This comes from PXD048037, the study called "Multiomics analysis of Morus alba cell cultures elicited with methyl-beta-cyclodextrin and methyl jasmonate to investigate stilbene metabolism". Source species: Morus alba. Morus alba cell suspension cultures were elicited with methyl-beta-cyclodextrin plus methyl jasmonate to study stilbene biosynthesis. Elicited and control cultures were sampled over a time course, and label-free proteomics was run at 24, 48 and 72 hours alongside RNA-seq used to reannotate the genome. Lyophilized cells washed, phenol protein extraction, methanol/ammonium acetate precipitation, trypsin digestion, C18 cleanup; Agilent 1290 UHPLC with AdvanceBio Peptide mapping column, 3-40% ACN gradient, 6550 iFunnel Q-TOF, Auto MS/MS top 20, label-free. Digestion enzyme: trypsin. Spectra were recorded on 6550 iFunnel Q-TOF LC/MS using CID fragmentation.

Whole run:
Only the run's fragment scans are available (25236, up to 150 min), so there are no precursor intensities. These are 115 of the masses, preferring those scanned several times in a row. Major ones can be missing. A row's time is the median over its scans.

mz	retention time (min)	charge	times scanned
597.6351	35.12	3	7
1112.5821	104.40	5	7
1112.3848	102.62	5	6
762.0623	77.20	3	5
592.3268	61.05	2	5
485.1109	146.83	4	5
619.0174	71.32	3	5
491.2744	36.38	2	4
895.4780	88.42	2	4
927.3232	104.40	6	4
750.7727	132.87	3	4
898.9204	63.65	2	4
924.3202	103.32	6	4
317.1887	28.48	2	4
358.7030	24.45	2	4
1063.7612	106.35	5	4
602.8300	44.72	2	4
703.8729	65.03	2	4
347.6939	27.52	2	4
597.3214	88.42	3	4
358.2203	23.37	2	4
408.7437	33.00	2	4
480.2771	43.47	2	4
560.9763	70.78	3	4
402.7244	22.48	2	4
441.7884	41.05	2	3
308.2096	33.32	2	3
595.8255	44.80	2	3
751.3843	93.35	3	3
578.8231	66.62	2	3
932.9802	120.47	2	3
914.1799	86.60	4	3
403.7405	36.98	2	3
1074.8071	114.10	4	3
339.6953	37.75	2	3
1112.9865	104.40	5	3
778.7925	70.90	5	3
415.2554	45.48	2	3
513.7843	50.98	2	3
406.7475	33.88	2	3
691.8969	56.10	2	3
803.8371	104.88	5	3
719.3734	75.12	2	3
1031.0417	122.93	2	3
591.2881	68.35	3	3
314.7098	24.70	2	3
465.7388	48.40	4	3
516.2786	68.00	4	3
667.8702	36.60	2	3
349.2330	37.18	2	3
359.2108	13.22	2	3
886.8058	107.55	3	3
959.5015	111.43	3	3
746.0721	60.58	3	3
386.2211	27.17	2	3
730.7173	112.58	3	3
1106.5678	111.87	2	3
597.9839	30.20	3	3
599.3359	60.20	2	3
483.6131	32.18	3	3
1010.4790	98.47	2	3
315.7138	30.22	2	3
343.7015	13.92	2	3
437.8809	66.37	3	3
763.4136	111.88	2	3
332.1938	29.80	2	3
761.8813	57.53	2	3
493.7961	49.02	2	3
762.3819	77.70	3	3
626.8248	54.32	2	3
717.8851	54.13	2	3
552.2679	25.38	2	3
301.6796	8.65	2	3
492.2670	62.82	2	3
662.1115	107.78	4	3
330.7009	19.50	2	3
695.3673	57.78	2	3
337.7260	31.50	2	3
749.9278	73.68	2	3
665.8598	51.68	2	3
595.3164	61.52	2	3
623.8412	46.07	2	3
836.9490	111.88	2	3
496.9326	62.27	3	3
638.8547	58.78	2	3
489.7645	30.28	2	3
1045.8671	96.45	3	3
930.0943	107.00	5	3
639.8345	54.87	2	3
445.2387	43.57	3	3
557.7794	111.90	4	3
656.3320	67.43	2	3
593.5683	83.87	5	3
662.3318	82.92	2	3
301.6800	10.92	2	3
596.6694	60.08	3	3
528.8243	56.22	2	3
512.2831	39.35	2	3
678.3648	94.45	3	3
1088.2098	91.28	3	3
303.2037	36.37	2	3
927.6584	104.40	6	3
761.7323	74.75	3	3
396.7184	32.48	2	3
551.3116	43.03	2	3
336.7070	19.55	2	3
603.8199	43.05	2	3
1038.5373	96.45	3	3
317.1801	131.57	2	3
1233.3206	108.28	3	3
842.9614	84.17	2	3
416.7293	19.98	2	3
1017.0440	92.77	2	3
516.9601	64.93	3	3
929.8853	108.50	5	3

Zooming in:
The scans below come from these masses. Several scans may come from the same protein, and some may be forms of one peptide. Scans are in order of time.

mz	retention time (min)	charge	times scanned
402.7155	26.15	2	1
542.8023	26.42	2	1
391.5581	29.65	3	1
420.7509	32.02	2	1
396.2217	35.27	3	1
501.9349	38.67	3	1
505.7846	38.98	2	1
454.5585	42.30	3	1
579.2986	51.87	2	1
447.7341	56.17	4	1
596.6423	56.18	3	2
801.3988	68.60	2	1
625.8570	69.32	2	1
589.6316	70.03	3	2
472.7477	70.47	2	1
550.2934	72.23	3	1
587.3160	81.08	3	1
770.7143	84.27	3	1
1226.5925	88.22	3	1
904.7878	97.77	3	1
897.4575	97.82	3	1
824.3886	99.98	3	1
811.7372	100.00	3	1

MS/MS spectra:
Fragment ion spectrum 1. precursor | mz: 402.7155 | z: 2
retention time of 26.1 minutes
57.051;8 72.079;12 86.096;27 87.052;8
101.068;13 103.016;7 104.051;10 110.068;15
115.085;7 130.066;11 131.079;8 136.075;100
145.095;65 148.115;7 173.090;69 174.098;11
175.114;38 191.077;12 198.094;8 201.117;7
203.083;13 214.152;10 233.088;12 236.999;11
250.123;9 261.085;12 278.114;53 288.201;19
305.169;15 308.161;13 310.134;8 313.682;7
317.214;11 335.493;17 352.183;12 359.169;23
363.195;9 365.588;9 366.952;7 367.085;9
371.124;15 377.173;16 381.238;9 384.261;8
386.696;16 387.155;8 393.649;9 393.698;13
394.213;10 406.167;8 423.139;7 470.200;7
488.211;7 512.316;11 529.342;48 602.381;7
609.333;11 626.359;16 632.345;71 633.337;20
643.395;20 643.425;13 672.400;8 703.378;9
ID: TAWEAVK - 85%
Protein: 2-isopropylmalate synthase (L484_024708, W9R4M5, Morus notabilis)
Fragment assignments: 72.08 (Imm-V), 145.10 (a2), 173.09 (b2), 308.16 (y5-NH3^2), 317.21 (y3), 352.18 (y6^2), 359.17 (b3), 470.20 (b4-H2O), 488.21 (b4), 632.35 (y5), 703.38 (y6)

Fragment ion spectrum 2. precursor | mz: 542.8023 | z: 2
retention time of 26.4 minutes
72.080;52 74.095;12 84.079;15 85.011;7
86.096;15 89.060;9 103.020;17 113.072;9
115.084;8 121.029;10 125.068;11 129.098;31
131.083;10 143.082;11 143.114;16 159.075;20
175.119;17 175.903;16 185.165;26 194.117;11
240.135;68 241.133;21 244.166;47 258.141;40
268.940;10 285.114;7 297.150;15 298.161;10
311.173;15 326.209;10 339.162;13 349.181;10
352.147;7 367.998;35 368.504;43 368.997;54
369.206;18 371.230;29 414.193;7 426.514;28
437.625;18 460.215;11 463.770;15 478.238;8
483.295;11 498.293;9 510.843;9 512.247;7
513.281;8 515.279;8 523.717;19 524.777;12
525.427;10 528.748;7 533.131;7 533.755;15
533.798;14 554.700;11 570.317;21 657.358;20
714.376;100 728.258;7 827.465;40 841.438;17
ID: GTVIGSSPAAPK - 99%
Protein: Subtilisin-like protease (L484_008170, W9SXT6, Morus notabilis)
Fragment assignments: 72.08 (Imm-V), 86.10 (Imm-L/I), 131.08 (a2), 143.08 (AA internal), 159.08 (b2), 240.14 (b3-H2O), 244.17 (y2), 258.14 (b3), 349.18 (y8-NH3^2), 371.23 (b4), 463.77 (y10^2), 483.30 (y5), 515.28 (b6), 533.80 (parent-H2O^2), 570.32 (y6), 657.36 (y7), 714.38 (y8), 827.47 (y9), 841.44 (b10)

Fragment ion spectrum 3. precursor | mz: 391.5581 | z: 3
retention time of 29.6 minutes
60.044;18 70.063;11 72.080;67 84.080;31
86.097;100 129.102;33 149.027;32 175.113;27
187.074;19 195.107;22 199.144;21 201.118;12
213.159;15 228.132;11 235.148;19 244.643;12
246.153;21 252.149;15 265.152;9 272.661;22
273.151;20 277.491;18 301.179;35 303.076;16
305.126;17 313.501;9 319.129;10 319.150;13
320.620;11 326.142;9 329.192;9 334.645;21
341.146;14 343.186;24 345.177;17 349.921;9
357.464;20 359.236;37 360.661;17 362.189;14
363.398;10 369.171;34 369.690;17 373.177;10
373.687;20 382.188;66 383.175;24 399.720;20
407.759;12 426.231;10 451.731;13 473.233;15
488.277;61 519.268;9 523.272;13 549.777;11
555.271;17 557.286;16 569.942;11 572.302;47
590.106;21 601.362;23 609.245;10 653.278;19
ID: SKEQVIEIAR - 99%
Protein: 2-isopropylmalate synthase (L484_024708, W9R4M5, Morus notabilis)
Fragment assignments: 60.04 (a1), 72.08 (Imm-V), 84.08 (Imm-K-NH3), 86.10 (Imm-L/I), 244.64 (y4^2), 246.15 (y2), 301.18 (y5^2), 345.18 (b3), 359.24 (y3), 473.23 (b4), 488.28 (y4), 555.27 (b5-NH3), 572.30 (b5), 601.36 (y5)

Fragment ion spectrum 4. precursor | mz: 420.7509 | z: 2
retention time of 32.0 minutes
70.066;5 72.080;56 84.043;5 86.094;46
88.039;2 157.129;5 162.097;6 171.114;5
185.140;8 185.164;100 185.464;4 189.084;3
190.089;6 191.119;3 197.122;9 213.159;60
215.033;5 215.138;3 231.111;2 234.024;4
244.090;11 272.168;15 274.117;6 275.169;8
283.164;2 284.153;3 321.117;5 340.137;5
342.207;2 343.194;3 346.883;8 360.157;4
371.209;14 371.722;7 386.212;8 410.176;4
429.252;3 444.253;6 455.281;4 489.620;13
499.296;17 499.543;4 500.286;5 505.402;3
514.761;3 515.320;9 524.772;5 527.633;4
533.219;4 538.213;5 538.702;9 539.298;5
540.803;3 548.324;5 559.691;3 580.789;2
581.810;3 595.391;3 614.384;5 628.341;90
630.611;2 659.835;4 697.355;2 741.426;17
ID: VLEINPR - 95%
Protein: Endoplasmin homolog (L484_021880, W9SBY5, Morus notabilis)
Fragment assignments: 70.07 (Imm-P), 72.08 (Imm-V), 84.04 (Imm-E-H2O), 86.09 (Imm-L/I), 185.16 (a2), 213.16 (b2), 272.17 (y2), 342.21 (b3), 371.21 (y6^2), 386.21 (y3), 455.28 (b4), 499.30 (y4), 628.34 (y5), 741.43 (y6)

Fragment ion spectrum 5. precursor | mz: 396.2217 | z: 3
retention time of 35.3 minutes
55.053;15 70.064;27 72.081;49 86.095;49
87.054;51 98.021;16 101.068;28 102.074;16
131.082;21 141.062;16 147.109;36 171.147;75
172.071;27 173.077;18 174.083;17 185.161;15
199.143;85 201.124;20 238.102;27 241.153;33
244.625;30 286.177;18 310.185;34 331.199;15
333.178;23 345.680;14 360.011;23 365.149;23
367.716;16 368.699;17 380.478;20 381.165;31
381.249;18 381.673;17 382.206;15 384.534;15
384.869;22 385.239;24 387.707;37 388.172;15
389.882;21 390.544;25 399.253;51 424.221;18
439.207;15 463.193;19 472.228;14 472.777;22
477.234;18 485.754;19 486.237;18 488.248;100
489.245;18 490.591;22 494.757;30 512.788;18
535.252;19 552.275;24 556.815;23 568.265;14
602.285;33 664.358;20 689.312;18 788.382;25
ID: VVLSVSNPDTR - 95%
Protein: ERBB-3 BINDING PROTEIN 1 (L484_012024, W9R290, Morus notabilis)
Fragment assignments: 70.06 (Imm-P), 72.08 (Imm-V), 86.10 (Imm-L/I), 87.05 (Imm-N), 171.15 (a2), 199.14 (b2), 244.63 (y4^2), 381.25 (b4-H2O), 390.54 (parent-NH3^3), 399.25 (b4), 485.75 (y9-H2O^2), 486.24 (y9-NH3^2), 488.25 (y4), 494.76 (y9^2), 602.29 (y5), 689.31 (y6), 788.38 (y7)

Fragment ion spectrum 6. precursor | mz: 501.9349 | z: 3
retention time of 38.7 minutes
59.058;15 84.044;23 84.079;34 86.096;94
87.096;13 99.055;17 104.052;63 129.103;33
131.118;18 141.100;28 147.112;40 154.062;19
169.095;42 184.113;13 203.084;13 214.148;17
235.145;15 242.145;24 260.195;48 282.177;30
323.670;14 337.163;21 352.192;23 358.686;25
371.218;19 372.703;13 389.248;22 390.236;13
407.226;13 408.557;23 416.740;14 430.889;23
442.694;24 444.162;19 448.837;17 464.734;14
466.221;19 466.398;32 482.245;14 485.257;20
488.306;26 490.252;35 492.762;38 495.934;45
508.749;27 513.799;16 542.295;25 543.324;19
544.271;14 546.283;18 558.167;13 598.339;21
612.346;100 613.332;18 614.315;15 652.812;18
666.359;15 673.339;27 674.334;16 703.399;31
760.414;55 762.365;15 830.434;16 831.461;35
ID: GNKLEMAGSQVEIK - 99%
Protein: Nuclear polyadenylated RNA-binding protein 4 (L484_020568, W9SBD2, Morus notabilis)
Fragment assignments: 84.04 (Imm-E-H2O), 86.10 (Imm-L/I), 104.05 (Imm-M), 129.10 (y1-H2O), 147.11 (y1), 154.06 (b2-H2O), 260.20 (y2), 407.23 (y8-H2O^2), 488.31 (y4), 495.93 (parent-H2O^3), 508.75 (b10^2), 542.30 (b5), 546.28 (y10^2), 673.34 (b6), 703.40 (y6), 760.41 (y7), 831.46 (y8)

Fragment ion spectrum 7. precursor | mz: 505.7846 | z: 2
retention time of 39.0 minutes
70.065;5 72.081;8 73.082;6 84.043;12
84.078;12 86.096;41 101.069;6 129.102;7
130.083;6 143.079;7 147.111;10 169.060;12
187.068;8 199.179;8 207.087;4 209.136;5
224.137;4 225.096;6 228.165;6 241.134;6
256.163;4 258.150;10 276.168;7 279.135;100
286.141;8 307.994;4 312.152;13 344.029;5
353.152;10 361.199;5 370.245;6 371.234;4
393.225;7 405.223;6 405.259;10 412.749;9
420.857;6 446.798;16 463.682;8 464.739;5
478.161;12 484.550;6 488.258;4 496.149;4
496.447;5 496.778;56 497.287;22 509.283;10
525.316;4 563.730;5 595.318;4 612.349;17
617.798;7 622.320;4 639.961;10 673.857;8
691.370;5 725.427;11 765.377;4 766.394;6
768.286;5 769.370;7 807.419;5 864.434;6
ID: EGVLSHQLK - 99%
Protein: ERBB-3 BINDING PROTEIN 1 (L484_012024, W9R290, Morus notabilis)
Fragment assignments: 72.08 (Imm-V), 84.04 (Imm-E-H2O), 86.10 (Imm-L/I), 101.07 (Imm-Q), 129.10 (y1-H2O), 147.11 (y1), 169.06 (b2-H2O), 187.07 (b2), 286.14 (b3), 353.15 (SHQ internal), 370.25 (y3-H2O), 371.23 (y3-NH3), 412.75 (y7^2), 496.78 (parent-H2O^2), 525.32 (y4), 595.32 (y5-NH3), 612.35 (y5), 725.43 (y6)

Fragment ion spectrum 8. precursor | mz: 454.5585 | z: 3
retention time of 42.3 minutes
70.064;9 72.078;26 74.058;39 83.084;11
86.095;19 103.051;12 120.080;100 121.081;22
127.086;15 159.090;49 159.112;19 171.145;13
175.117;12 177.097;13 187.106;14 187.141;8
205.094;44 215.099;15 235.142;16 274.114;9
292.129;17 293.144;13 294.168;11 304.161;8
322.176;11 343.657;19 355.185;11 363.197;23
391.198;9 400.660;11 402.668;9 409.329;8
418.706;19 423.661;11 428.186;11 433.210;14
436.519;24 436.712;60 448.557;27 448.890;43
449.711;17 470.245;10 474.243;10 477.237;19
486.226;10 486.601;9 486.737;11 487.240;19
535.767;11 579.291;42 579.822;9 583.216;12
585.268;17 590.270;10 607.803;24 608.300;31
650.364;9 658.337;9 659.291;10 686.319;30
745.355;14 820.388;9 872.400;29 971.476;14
ID: FGSVVWTDGTHR - 99%
Protein: Subtilisin-like protease (L484_008170, W9SXT6, Morus notabilis)
Fragment assignments: 72.08 (Imm-V), 120.08 (Imm-F), 159.09 (Imm-W), 159.11 (SV-CO internal), 175.12 (y1), 187.11 (SV internal), 205.09 (b2), 274.11 (b3-H2O), 292.13 (b3), 293.14 (y5^2), 294.17 (y2-H2O), 391.20 (b4), 428.19 (y7-NH3^2), 436.71 (y7^2), 448.56 (parent-H2O^3), 448.89 (parent-NH3^3), 470.25 (y4), 477.24 (y8-H2O^2), 535.77 (y9^2), 579.29 (y10^2), 585.27 (y5), 607.80 (y11^2), 608.30 (y11^2 M+1), 658.34 (b6-H2O), 686.32 (y6), 872.40 (y7), 971.48 (y8)

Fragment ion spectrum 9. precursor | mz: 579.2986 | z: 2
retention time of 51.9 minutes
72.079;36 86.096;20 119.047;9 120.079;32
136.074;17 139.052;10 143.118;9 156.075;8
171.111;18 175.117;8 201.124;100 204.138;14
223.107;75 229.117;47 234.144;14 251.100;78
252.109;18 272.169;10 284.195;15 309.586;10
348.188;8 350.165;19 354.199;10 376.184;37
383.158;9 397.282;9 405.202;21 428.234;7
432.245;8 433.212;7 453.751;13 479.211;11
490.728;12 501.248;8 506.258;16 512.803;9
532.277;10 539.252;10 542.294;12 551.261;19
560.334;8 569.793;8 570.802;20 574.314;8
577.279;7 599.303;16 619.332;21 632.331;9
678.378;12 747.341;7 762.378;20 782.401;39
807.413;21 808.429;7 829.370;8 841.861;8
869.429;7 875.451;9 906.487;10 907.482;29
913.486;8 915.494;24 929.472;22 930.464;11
ID: DIFYITGNSK - 99%
Protein: Endoplasmin homolog (L484_021880, W9SBY5, Morus notabilis)
Fragment assignments: 86.10 (Imm-L/I), 120.08 (Imm-F), 136.07 (Imm-Y), 201.12 (a2), 229.12 (b2), 234.14 (y2), 348.19 (y3), 376.18 (b3), 405.20 (y4), 506.26 (y5), 539.25 (b4), 619.33 (y6), 782.40 (y7), 929.47 (y8)

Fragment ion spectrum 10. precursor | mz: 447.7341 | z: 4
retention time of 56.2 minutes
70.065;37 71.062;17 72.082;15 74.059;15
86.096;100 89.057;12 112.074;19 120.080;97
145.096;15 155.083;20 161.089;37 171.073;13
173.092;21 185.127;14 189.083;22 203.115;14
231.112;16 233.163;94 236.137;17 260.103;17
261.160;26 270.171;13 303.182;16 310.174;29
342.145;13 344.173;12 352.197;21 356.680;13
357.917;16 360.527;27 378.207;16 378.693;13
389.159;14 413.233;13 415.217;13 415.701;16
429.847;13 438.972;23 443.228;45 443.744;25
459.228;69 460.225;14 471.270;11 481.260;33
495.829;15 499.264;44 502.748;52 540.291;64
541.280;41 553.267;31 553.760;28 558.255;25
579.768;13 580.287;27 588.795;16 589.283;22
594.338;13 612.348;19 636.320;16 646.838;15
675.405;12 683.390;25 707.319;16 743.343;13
ID: IHTFIATSPIHMEYK - 99%
Protein: 2-isopropylmalate synthase (L484_024708, W9R4M5, Morus notabilis)
Fragment assignments: 70.07 (Imm-P), 74.06 (y1^2), 86.10 (Imm-L/I), 120.08 (Imm-F), 145.10 (AT-CO internal), 155.08 (AT-H2O internal), 173.09 (AT internal), 185.13 (IA internal), 233.16 (FI-CO internal), 261.16 (FI internal), 310.17 (y2), 352.20 (b3), 443.23 (parent-H2O^4), 459.23 (y7^2), 471.27 (a4), 481.26 (b4-H2O), 499.26 (b4), 502.75 (y8^2), 553.27 (y9^2), 580.29 (y10-NH3^2), 588.80 (y10^2), 594.34 (b5-H2O), 612.35 (b5), 636.32 (y11-H2O^2), 683.39 (b6), 707.32 (y5)

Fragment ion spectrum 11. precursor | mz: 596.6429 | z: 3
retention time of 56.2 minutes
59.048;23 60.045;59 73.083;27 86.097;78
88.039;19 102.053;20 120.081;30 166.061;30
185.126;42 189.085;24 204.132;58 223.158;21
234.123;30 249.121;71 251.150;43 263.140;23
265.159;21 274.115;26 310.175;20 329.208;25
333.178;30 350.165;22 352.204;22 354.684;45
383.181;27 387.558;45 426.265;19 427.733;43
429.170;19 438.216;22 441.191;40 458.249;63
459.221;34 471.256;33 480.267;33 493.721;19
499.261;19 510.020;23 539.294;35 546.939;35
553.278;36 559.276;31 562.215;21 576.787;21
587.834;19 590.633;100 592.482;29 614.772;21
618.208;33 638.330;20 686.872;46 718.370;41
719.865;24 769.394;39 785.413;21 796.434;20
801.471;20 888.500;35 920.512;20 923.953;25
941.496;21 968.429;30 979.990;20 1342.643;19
Same neutral mass as scan 10, at another charge and at about the same time. The peaks in common include that scan's b3, b4, y2 and y9^2.
ID: IHTFIATSPIHMEYK - 90%
Protein: 2-isopropylmalate synthase (L484_024708, W9R4M5, Morus notabilis)
Fragment assignments: 60.05 (Imm-S), 86.10 (Imm-L/I), 120.08 (Imm-F), 223.16 (a2), 251.15 (b2), 310.18 (y2), 352.20 (b3), 499.26 (b4), 553.28 (y9^2), 590.63 (parent-H2O^3), 769.39 (y13^2)

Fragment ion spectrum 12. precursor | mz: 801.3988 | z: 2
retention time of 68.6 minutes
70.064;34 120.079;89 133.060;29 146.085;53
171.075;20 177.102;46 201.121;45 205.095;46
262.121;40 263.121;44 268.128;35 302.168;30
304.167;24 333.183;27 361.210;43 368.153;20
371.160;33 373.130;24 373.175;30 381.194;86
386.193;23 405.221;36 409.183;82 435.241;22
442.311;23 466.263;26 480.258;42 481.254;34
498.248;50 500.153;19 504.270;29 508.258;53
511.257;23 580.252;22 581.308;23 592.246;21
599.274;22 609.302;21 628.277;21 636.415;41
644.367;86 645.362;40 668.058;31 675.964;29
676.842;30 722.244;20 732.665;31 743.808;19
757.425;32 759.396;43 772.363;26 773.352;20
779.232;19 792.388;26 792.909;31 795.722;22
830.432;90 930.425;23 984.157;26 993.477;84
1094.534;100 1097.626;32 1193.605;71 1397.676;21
ID: GFGFVTYADPSVVDK - 99%
Protein: Nuclear polyadenylated RNA-binding protein 4 (L484_020568, W9SBD2, Morus notabilis)
Fragment assignments: 70.06 (Imm-P), 120.08 (Imm-F), 177.10 (a2), 205.10 (b2), 262.12 (b3), 304.17 (GFV internal), 361.21 (y3), 381.19 (a4), 409.18 (b4), 480.26 (a5), 508.26 (b5), 511.26 (FVTY internal), 581.31 (a6), 609.30 (b6), 644.37 (y6), 759.40 (y7), 772.36 (b7), 792.39 (parent-H2O^2), 830.43 (y8), 993.48 (y9), 1094.53 (y10), 1193.61 (y11), 1397.68 (y13)

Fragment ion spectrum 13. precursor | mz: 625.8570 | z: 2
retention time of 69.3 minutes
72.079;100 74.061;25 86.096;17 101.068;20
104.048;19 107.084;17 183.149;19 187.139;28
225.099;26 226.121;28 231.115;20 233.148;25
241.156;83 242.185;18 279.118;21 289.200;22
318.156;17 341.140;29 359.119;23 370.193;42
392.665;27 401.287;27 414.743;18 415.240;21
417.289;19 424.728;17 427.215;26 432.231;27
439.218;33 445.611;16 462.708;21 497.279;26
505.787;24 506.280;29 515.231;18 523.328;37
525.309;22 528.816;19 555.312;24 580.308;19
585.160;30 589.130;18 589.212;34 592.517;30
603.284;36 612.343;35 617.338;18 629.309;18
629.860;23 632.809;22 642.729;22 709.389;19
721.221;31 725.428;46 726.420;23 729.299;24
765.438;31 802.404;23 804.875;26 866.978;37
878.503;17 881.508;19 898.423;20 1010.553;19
Relative to scan 7, this peptide measures about 240.14 Da heavier. Recurring here: scan 7's y4, y5 and y6. Moved by the same mass: scan 7's b2 to 427.22 (b4 here).
ID: (fo)-IVEGVLSHQLK - 90%
Protein: ERBB-3 BINDING PROTEIN 1 (L484_012024, W9R290, Morus notabilis)
Fragment assignments: 72.08 (Imm-V), 86.10 (Imm-L/I), 241.16 (b2), 242.19 (y2-H2O), 370.19 (b3), 427.22 (b4), 432.23 (b8^2), 505.79 (y9^2), 525.31 (y4), 555.31 (y10^2), 612.34 (y5), 617.34 (parent-NH3^2), 725.43 (y6), 881.51 (y8), 1010.55 (y9)

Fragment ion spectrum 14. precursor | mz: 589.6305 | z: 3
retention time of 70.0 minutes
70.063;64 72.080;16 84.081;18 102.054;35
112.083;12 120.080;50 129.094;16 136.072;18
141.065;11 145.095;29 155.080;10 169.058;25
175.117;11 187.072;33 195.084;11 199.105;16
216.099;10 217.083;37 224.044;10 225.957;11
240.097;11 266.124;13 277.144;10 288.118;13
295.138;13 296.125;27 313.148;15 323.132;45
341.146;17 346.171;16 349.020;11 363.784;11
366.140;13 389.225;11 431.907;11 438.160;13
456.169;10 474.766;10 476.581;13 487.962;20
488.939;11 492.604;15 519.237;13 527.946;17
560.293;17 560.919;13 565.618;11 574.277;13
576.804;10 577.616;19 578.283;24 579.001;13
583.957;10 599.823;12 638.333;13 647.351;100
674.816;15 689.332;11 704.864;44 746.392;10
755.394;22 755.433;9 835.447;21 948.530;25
ID: EGATDPTFIYFAHGLK - 90%
Protein: Translationally-controlled tumor protein homolog (L484_023512, W9RVE9, Morus notabilis)
Fragment assignments: 70.06 (Imm-P), 84.08 (Imm-K-NH3), 102.05 (a1), 120.08 (Imm-F), 169.06 (b2-H2O), 187.07 (b2), 217.08 (TD internal), 240.10 (b3-H2O), 266.12 (AHG internal), 288.12 (ATD internal), 341.15 (b4-H2O), 456.17 (b5-H2O), 474.77 (y8^2), 519.24 (YFAH internal), 583.96 (parent-NH3^3), 647.35 (y11^2), 704.86 (y12^2), 746.39 (y13-H2O^2), 755.39 (y13^2), 835.45 (y7), 948.53 (y8)

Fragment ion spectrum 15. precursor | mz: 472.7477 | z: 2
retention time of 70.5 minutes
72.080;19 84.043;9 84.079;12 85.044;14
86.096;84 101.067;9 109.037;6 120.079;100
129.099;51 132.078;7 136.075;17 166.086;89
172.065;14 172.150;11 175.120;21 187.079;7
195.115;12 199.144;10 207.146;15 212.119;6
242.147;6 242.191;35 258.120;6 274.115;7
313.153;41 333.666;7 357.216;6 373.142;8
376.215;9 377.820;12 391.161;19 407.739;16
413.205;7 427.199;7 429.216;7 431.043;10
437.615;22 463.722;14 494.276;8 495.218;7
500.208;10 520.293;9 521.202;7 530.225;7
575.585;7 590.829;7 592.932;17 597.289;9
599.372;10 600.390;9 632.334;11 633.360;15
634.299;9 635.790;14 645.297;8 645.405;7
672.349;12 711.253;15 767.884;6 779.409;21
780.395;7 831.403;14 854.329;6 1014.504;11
ID: LKDFQFF - 90%
Protein: Translationally-controlled tumor protein homolog (L484_023512, W9RVE9, Morus notabilis)
Fragment assignments: 84.04 (Imm-Q-NH3), 86.10 (Imm-L/I), 120.08 (Imm-F), 166.09 (y1), 242.19 (b2), 313.15 (y2), 357.22 (b3), 391.16 (DFQ internal), 632.33 (b5), 779.41 (b6), 831.40 (y6)

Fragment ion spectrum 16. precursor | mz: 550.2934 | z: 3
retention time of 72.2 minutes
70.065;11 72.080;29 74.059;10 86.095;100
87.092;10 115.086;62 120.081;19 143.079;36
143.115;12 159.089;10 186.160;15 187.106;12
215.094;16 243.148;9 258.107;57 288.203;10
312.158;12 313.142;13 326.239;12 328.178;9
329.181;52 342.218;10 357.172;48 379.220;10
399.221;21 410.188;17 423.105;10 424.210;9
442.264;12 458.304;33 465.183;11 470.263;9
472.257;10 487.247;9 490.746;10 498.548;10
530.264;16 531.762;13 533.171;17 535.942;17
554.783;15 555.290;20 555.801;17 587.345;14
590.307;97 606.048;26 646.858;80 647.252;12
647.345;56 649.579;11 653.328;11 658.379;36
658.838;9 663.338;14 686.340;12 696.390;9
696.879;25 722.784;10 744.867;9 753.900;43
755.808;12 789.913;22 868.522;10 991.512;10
ID: no confident match

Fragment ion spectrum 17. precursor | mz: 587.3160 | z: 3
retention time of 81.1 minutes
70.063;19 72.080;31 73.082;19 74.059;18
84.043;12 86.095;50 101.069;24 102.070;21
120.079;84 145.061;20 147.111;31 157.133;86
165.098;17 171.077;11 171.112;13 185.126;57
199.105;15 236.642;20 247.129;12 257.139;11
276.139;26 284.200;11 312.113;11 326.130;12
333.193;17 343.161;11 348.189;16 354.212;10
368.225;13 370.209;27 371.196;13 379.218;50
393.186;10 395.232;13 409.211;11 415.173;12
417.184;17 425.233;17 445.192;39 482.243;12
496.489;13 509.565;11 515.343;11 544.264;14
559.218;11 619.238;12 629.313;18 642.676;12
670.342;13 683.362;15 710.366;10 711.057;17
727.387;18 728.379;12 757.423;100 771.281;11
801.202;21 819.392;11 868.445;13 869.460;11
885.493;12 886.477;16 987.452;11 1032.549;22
ID: ALVTDEVFQPEVVWK - 98%
Protein: 2-isopropylmalate synthase (L484_024708, W9R4M5, Morus notabilis)
Fragment assignments: 70.06 (Imm-P), 72.08 (Imm-V), 74.06 (Imm-T), 84.04 (Imm-E-H2O), 86.10 (Imm-L/I), 120.08 (Imm-F), 147.11 (y1), 157.13 (a2), 185.13 (b2), 284.20 (b3), 333.19 (y2), 370.21 (y6-H2O^2), 379.22 (y6^2), 445.19 (VTDE internal), 629.31 (b6), 710.37 (b7-H2O), 728.38 (b7), 757.42 (y6), 868.45 (y7-NH3), 885.49 (y7), 1032.55 (y8)

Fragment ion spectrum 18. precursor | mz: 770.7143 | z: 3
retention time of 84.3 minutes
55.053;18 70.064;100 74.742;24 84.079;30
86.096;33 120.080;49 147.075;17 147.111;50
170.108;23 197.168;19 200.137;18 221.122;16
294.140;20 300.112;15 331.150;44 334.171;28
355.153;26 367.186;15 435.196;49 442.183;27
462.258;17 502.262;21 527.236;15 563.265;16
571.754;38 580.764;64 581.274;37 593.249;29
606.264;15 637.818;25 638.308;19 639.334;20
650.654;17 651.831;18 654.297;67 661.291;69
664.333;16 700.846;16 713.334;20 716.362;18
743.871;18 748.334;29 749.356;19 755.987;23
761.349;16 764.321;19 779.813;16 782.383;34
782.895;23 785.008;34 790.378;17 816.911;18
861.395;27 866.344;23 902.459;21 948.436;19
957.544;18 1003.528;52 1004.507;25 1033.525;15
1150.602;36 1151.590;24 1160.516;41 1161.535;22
ID: LYIHFTVEFPDSLSPEQC(cam)K - 90%
Protein: DnaJ-like protein (L484_012593, W9QKT3, Morus notabilis)
Fragment assignments: 70.06 (Imm-P), 84.08 (Imm-K-NH3), 86.10 (Imm-L/I), 120.08 (Imm-F), 147.11 (y1), 331.15 (y5^2), 435.20 (y3), 502.26 (b8^2), 571.75 (y10-H2O^2), 580.76 (y10^2), 654.30 (y11^2), 661.29 (y5), 748.33 (y6), 861.40 (y7), 948.44 (y8), 1003.53 (b8), 1150.60 (b9), 1160.52 (y10)

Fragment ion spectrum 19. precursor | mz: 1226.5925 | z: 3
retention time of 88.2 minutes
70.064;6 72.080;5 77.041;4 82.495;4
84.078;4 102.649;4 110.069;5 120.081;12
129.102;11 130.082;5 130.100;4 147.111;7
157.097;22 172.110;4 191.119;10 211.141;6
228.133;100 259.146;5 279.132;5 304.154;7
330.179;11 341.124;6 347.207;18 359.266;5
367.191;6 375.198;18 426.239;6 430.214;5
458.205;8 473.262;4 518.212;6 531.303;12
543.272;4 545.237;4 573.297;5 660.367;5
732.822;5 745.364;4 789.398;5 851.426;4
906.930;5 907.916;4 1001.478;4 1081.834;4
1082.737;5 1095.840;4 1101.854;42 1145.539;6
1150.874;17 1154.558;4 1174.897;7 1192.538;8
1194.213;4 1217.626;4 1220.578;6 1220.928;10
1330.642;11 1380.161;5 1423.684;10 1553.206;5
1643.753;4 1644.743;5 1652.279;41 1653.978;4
ID: not identified

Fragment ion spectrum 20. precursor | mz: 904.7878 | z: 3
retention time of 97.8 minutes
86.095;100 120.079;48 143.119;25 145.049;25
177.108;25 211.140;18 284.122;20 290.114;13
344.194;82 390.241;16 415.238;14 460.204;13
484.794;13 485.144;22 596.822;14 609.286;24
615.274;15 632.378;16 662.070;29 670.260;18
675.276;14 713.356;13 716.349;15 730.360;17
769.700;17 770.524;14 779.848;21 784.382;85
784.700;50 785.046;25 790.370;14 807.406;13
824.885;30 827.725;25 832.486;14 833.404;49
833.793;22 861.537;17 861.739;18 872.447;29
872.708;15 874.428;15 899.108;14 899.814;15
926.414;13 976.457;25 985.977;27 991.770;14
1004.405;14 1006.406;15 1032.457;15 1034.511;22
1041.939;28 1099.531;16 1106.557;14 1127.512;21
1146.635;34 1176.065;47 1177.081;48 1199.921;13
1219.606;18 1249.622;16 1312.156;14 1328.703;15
ID: none found

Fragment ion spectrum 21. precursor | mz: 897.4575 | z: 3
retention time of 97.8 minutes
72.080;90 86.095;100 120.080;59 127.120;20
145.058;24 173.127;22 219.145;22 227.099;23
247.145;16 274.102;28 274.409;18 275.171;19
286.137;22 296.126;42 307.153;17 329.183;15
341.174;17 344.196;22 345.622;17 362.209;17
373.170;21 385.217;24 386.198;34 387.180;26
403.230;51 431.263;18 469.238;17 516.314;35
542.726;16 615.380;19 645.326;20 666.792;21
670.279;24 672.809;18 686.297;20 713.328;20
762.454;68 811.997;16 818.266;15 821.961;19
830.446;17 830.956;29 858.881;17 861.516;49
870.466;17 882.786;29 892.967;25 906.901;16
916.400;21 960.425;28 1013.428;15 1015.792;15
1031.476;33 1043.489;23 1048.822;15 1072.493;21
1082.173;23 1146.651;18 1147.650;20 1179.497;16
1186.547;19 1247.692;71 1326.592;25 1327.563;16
ID: ITFPGEADEAPDTVTGDIVFVLQQK - 99%
Protein: DnaJ-like protein (L484_012593, W9QKT3, Morus notabilis)
Fragment assignments: 72.08 (Imm-V), 86.10 (Imm-L/I), 120.08 (Imm-F), 247.15 (VF internal), 274.10 (TGD internal), 275.17 (y2), 286.14 (GDI internal), 344.20 (b3-H2O), 362.21 (b3), 373.17 (VTGD internal), 385.22 (y3-H2O), 386.20 (y3-NH3), 403.23 (y3), 431.26 (y7^2), 516.31 (y4), 615.38 (y5), 645.33 (b6), 762.45 (y6), 830.45 (y15^2), 861.52 (y7), 960.43 (b9), 1031.48 (b10), 1146.65 (y10), 1147.65 (y10 M+1), 1247.69 (y11), 1326.59 (b13-H2O)

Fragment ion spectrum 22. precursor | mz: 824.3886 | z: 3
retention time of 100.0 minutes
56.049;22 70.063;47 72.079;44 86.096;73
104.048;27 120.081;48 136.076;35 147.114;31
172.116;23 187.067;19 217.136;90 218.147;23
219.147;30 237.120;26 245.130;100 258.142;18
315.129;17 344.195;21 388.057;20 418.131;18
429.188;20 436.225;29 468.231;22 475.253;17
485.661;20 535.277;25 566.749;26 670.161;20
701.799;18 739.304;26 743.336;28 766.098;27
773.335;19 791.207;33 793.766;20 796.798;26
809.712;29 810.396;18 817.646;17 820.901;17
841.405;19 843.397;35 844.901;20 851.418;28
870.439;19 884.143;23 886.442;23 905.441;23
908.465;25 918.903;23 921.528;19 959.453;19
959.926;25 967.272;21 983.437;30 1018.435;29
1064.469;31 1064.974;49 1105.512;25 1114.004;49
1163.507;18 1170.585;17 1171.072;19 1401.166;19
ID: unidentified

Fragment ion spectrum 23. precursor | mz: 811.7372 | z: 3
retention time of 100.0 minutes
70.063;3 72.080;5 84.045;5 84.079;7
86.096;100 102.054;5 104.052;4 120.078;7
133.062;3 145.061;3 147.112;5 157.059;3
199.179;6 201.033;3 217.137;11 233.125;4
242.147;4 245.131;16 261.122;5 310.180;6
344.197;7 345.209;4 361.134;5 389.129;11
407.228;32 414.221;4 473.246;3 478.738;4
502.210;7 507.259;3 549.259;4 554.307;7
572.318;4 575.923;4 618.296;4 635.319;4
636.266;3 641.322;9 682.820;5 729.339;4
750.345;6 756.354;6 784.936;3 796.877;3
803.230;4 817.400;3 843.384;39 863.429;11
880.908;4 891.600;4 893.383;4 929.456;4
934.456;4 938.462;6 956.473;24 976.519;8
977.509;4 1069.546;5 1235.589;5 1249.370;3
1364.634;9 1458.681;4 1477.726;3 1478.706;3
ID: MLVYQDLLSGDELLSDSFPYK - 99%
Protein: Translationally-controlled tumor protein homolog (L484_023512, W9RVE9, Morus notabilis)
Fragment assignments: 70.06 (Imm-P), 72.08 (Imm-V), 84.05 (Imm-E-H2O), 86.10 (Imm-L/I), 102.05 (Imm-E), 104.05 (Imm-M), 120.08 (Imm-F), 145.06 (SG internal), 147.11 (y1), 217.14 (a2), 245.13 (b2), 261.12 (PY internal), 310.18 (y2), 344.20 (b3), 389.13 (SGDE internal), 407.23 (y3), 478.74 (y8^2), 507.26 (b4), 618.30 (b5-NH3), 635.32 (b5), 641.32 (y5), 729.34 (y13^2), 750.35 (b6), 756.35 (y6), 843.38 (y7), 863.43 (b7), 938.46 (y8-H2O), 956.47 (y8), 976.52 (b8), 1069.55 (y9), 1235.59 (b11), 1364.63 (b12), 1477.73 (b13)

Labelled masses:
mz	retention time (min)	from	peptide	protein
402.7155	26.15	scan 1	TAWEAVK	2-isopropylmalate synthase (W9R4M5)
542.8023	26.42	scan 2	GTVIGSSPAAPK	Subtilisin-like protease (W9SXT6)
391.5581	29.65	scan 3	SKEQVIEIAR	2-isopropylmalate synthase (W9R4M5)
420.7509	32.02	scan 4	VLEINPR	Endoplasmin homolog (W9SBY5)
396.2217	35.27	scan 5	VVLSVSNPDTR	ERBB-3 BINDING PROTEIN 1 (W9R290)
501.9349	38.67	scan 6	GNKLEMAGSQVEIK	Nuclear polyadenylated RNA-binding protein 4 (W9SBD2)
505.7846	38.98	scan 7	EGVLSHQLK	ERBB-3 BINDING PROTEIN 1 (W9R290)
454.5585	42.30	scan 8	FGSVVWTDGTHR	Subtilisin-like protease (W9SXT6)
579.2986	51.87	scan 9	DIFYITGNSK	Endoplasmin homolog (W9SBY5)
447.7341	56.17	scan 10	IHTFIATSPIHMEYK	2-isopropylmalate synthase (W9R4M5)
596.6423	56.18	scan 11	IHTFIATSPIHMEYK	2-isopropylmalate synthase (W9R4M5)
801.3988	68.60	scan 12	GFGFVTYADPSVVDK	Nuclear polyadenylated RNA-binding protein 4 (W9SBD2)
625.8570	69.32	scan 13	(fo)-IVEGVLSHQLK	ERBB-3 BINDING PROTEIN 1 (W9R290)
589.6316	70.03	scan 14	EGATDPTFIYFAHGLK	Translationally-controlled tumor protein homolog (W9RVE9)
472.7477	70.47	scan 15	LKDFQFF	Translationally-controlled tumor protein homolog (W9RVE9)
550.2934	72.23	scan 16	not assigned	-
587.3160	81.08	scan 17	ALVTDEVFQPEVVWK	2-isopropylmalate synthase (W9R4M5)
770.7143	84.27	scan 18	LYIHFTVEFPDSLSPEQC(cam)K	DnaJ-like protein (W9QKT3)
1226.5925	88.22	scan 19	not assigned	-
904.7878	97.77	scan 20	not assigned	-
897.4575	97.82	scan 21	ITFPGEADEAPDTVTGDIVFVLQQK	DnaJ-like protein (W9QKT3)
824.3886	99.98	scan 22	not assigned	-
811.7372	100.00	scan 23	MLVYQDLLSGDELLSDSFPYK	Translationally-controlled tumor protein homolog (W9RVE9)

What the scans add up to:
- Scans 1, 3, 10, 11 and 17: 4 peptides of 2-isopropylmalate synthase (L484_024708, W9R4M5, Morus notabilis). These scans cover residues 181-187, 194-208, 212-221 and 481-495 of its 637 residues.
- Scans 2 and 8: 2 peptides of Subtilisin-like protease (L484_008170, W9SXT6, Morus notabilis). These scans cover residues 527-538 and 798-809 of its 826 residues.
- Scans 4 and 9: 2 peptides of Endoplasmin homolog (L484_021880, W9SBY5, Morus notabilis). These scans cover residues 566-575 and 706-712 of its 1004 residues.
- Scans 5, 7 and 13: 3 peptides of ERBB-3 BINDING PROTEIN 1 (L484_012024, W9R290, Morus notabilis). These scans cover residues 208-218 and 227-237 of its 424 residues.
- Scans 6 and 12: 2 peptides of Nuclear polyadenylated RNA-binding protein 4 (L484_020568, W9SBD2, Morus notabilis). These scans cover residues 116-130 and 223-236 of its 422 residues.
- Scans 14, 15 and 23: 3 peptides of Translationally-controlled tumor protein homolog (L484_023512, W9RVE9, Morus notabilis). These scans cover residues 1-21, 125-131 and 149-164 of its 168 residues.
- Scans 18 and 21: 2 peptides of DnaJ-like protein (L484_012593, W9QKT3, Morus notabilis). These scans cover residues 236-260 and 334-352 of its 417 residues.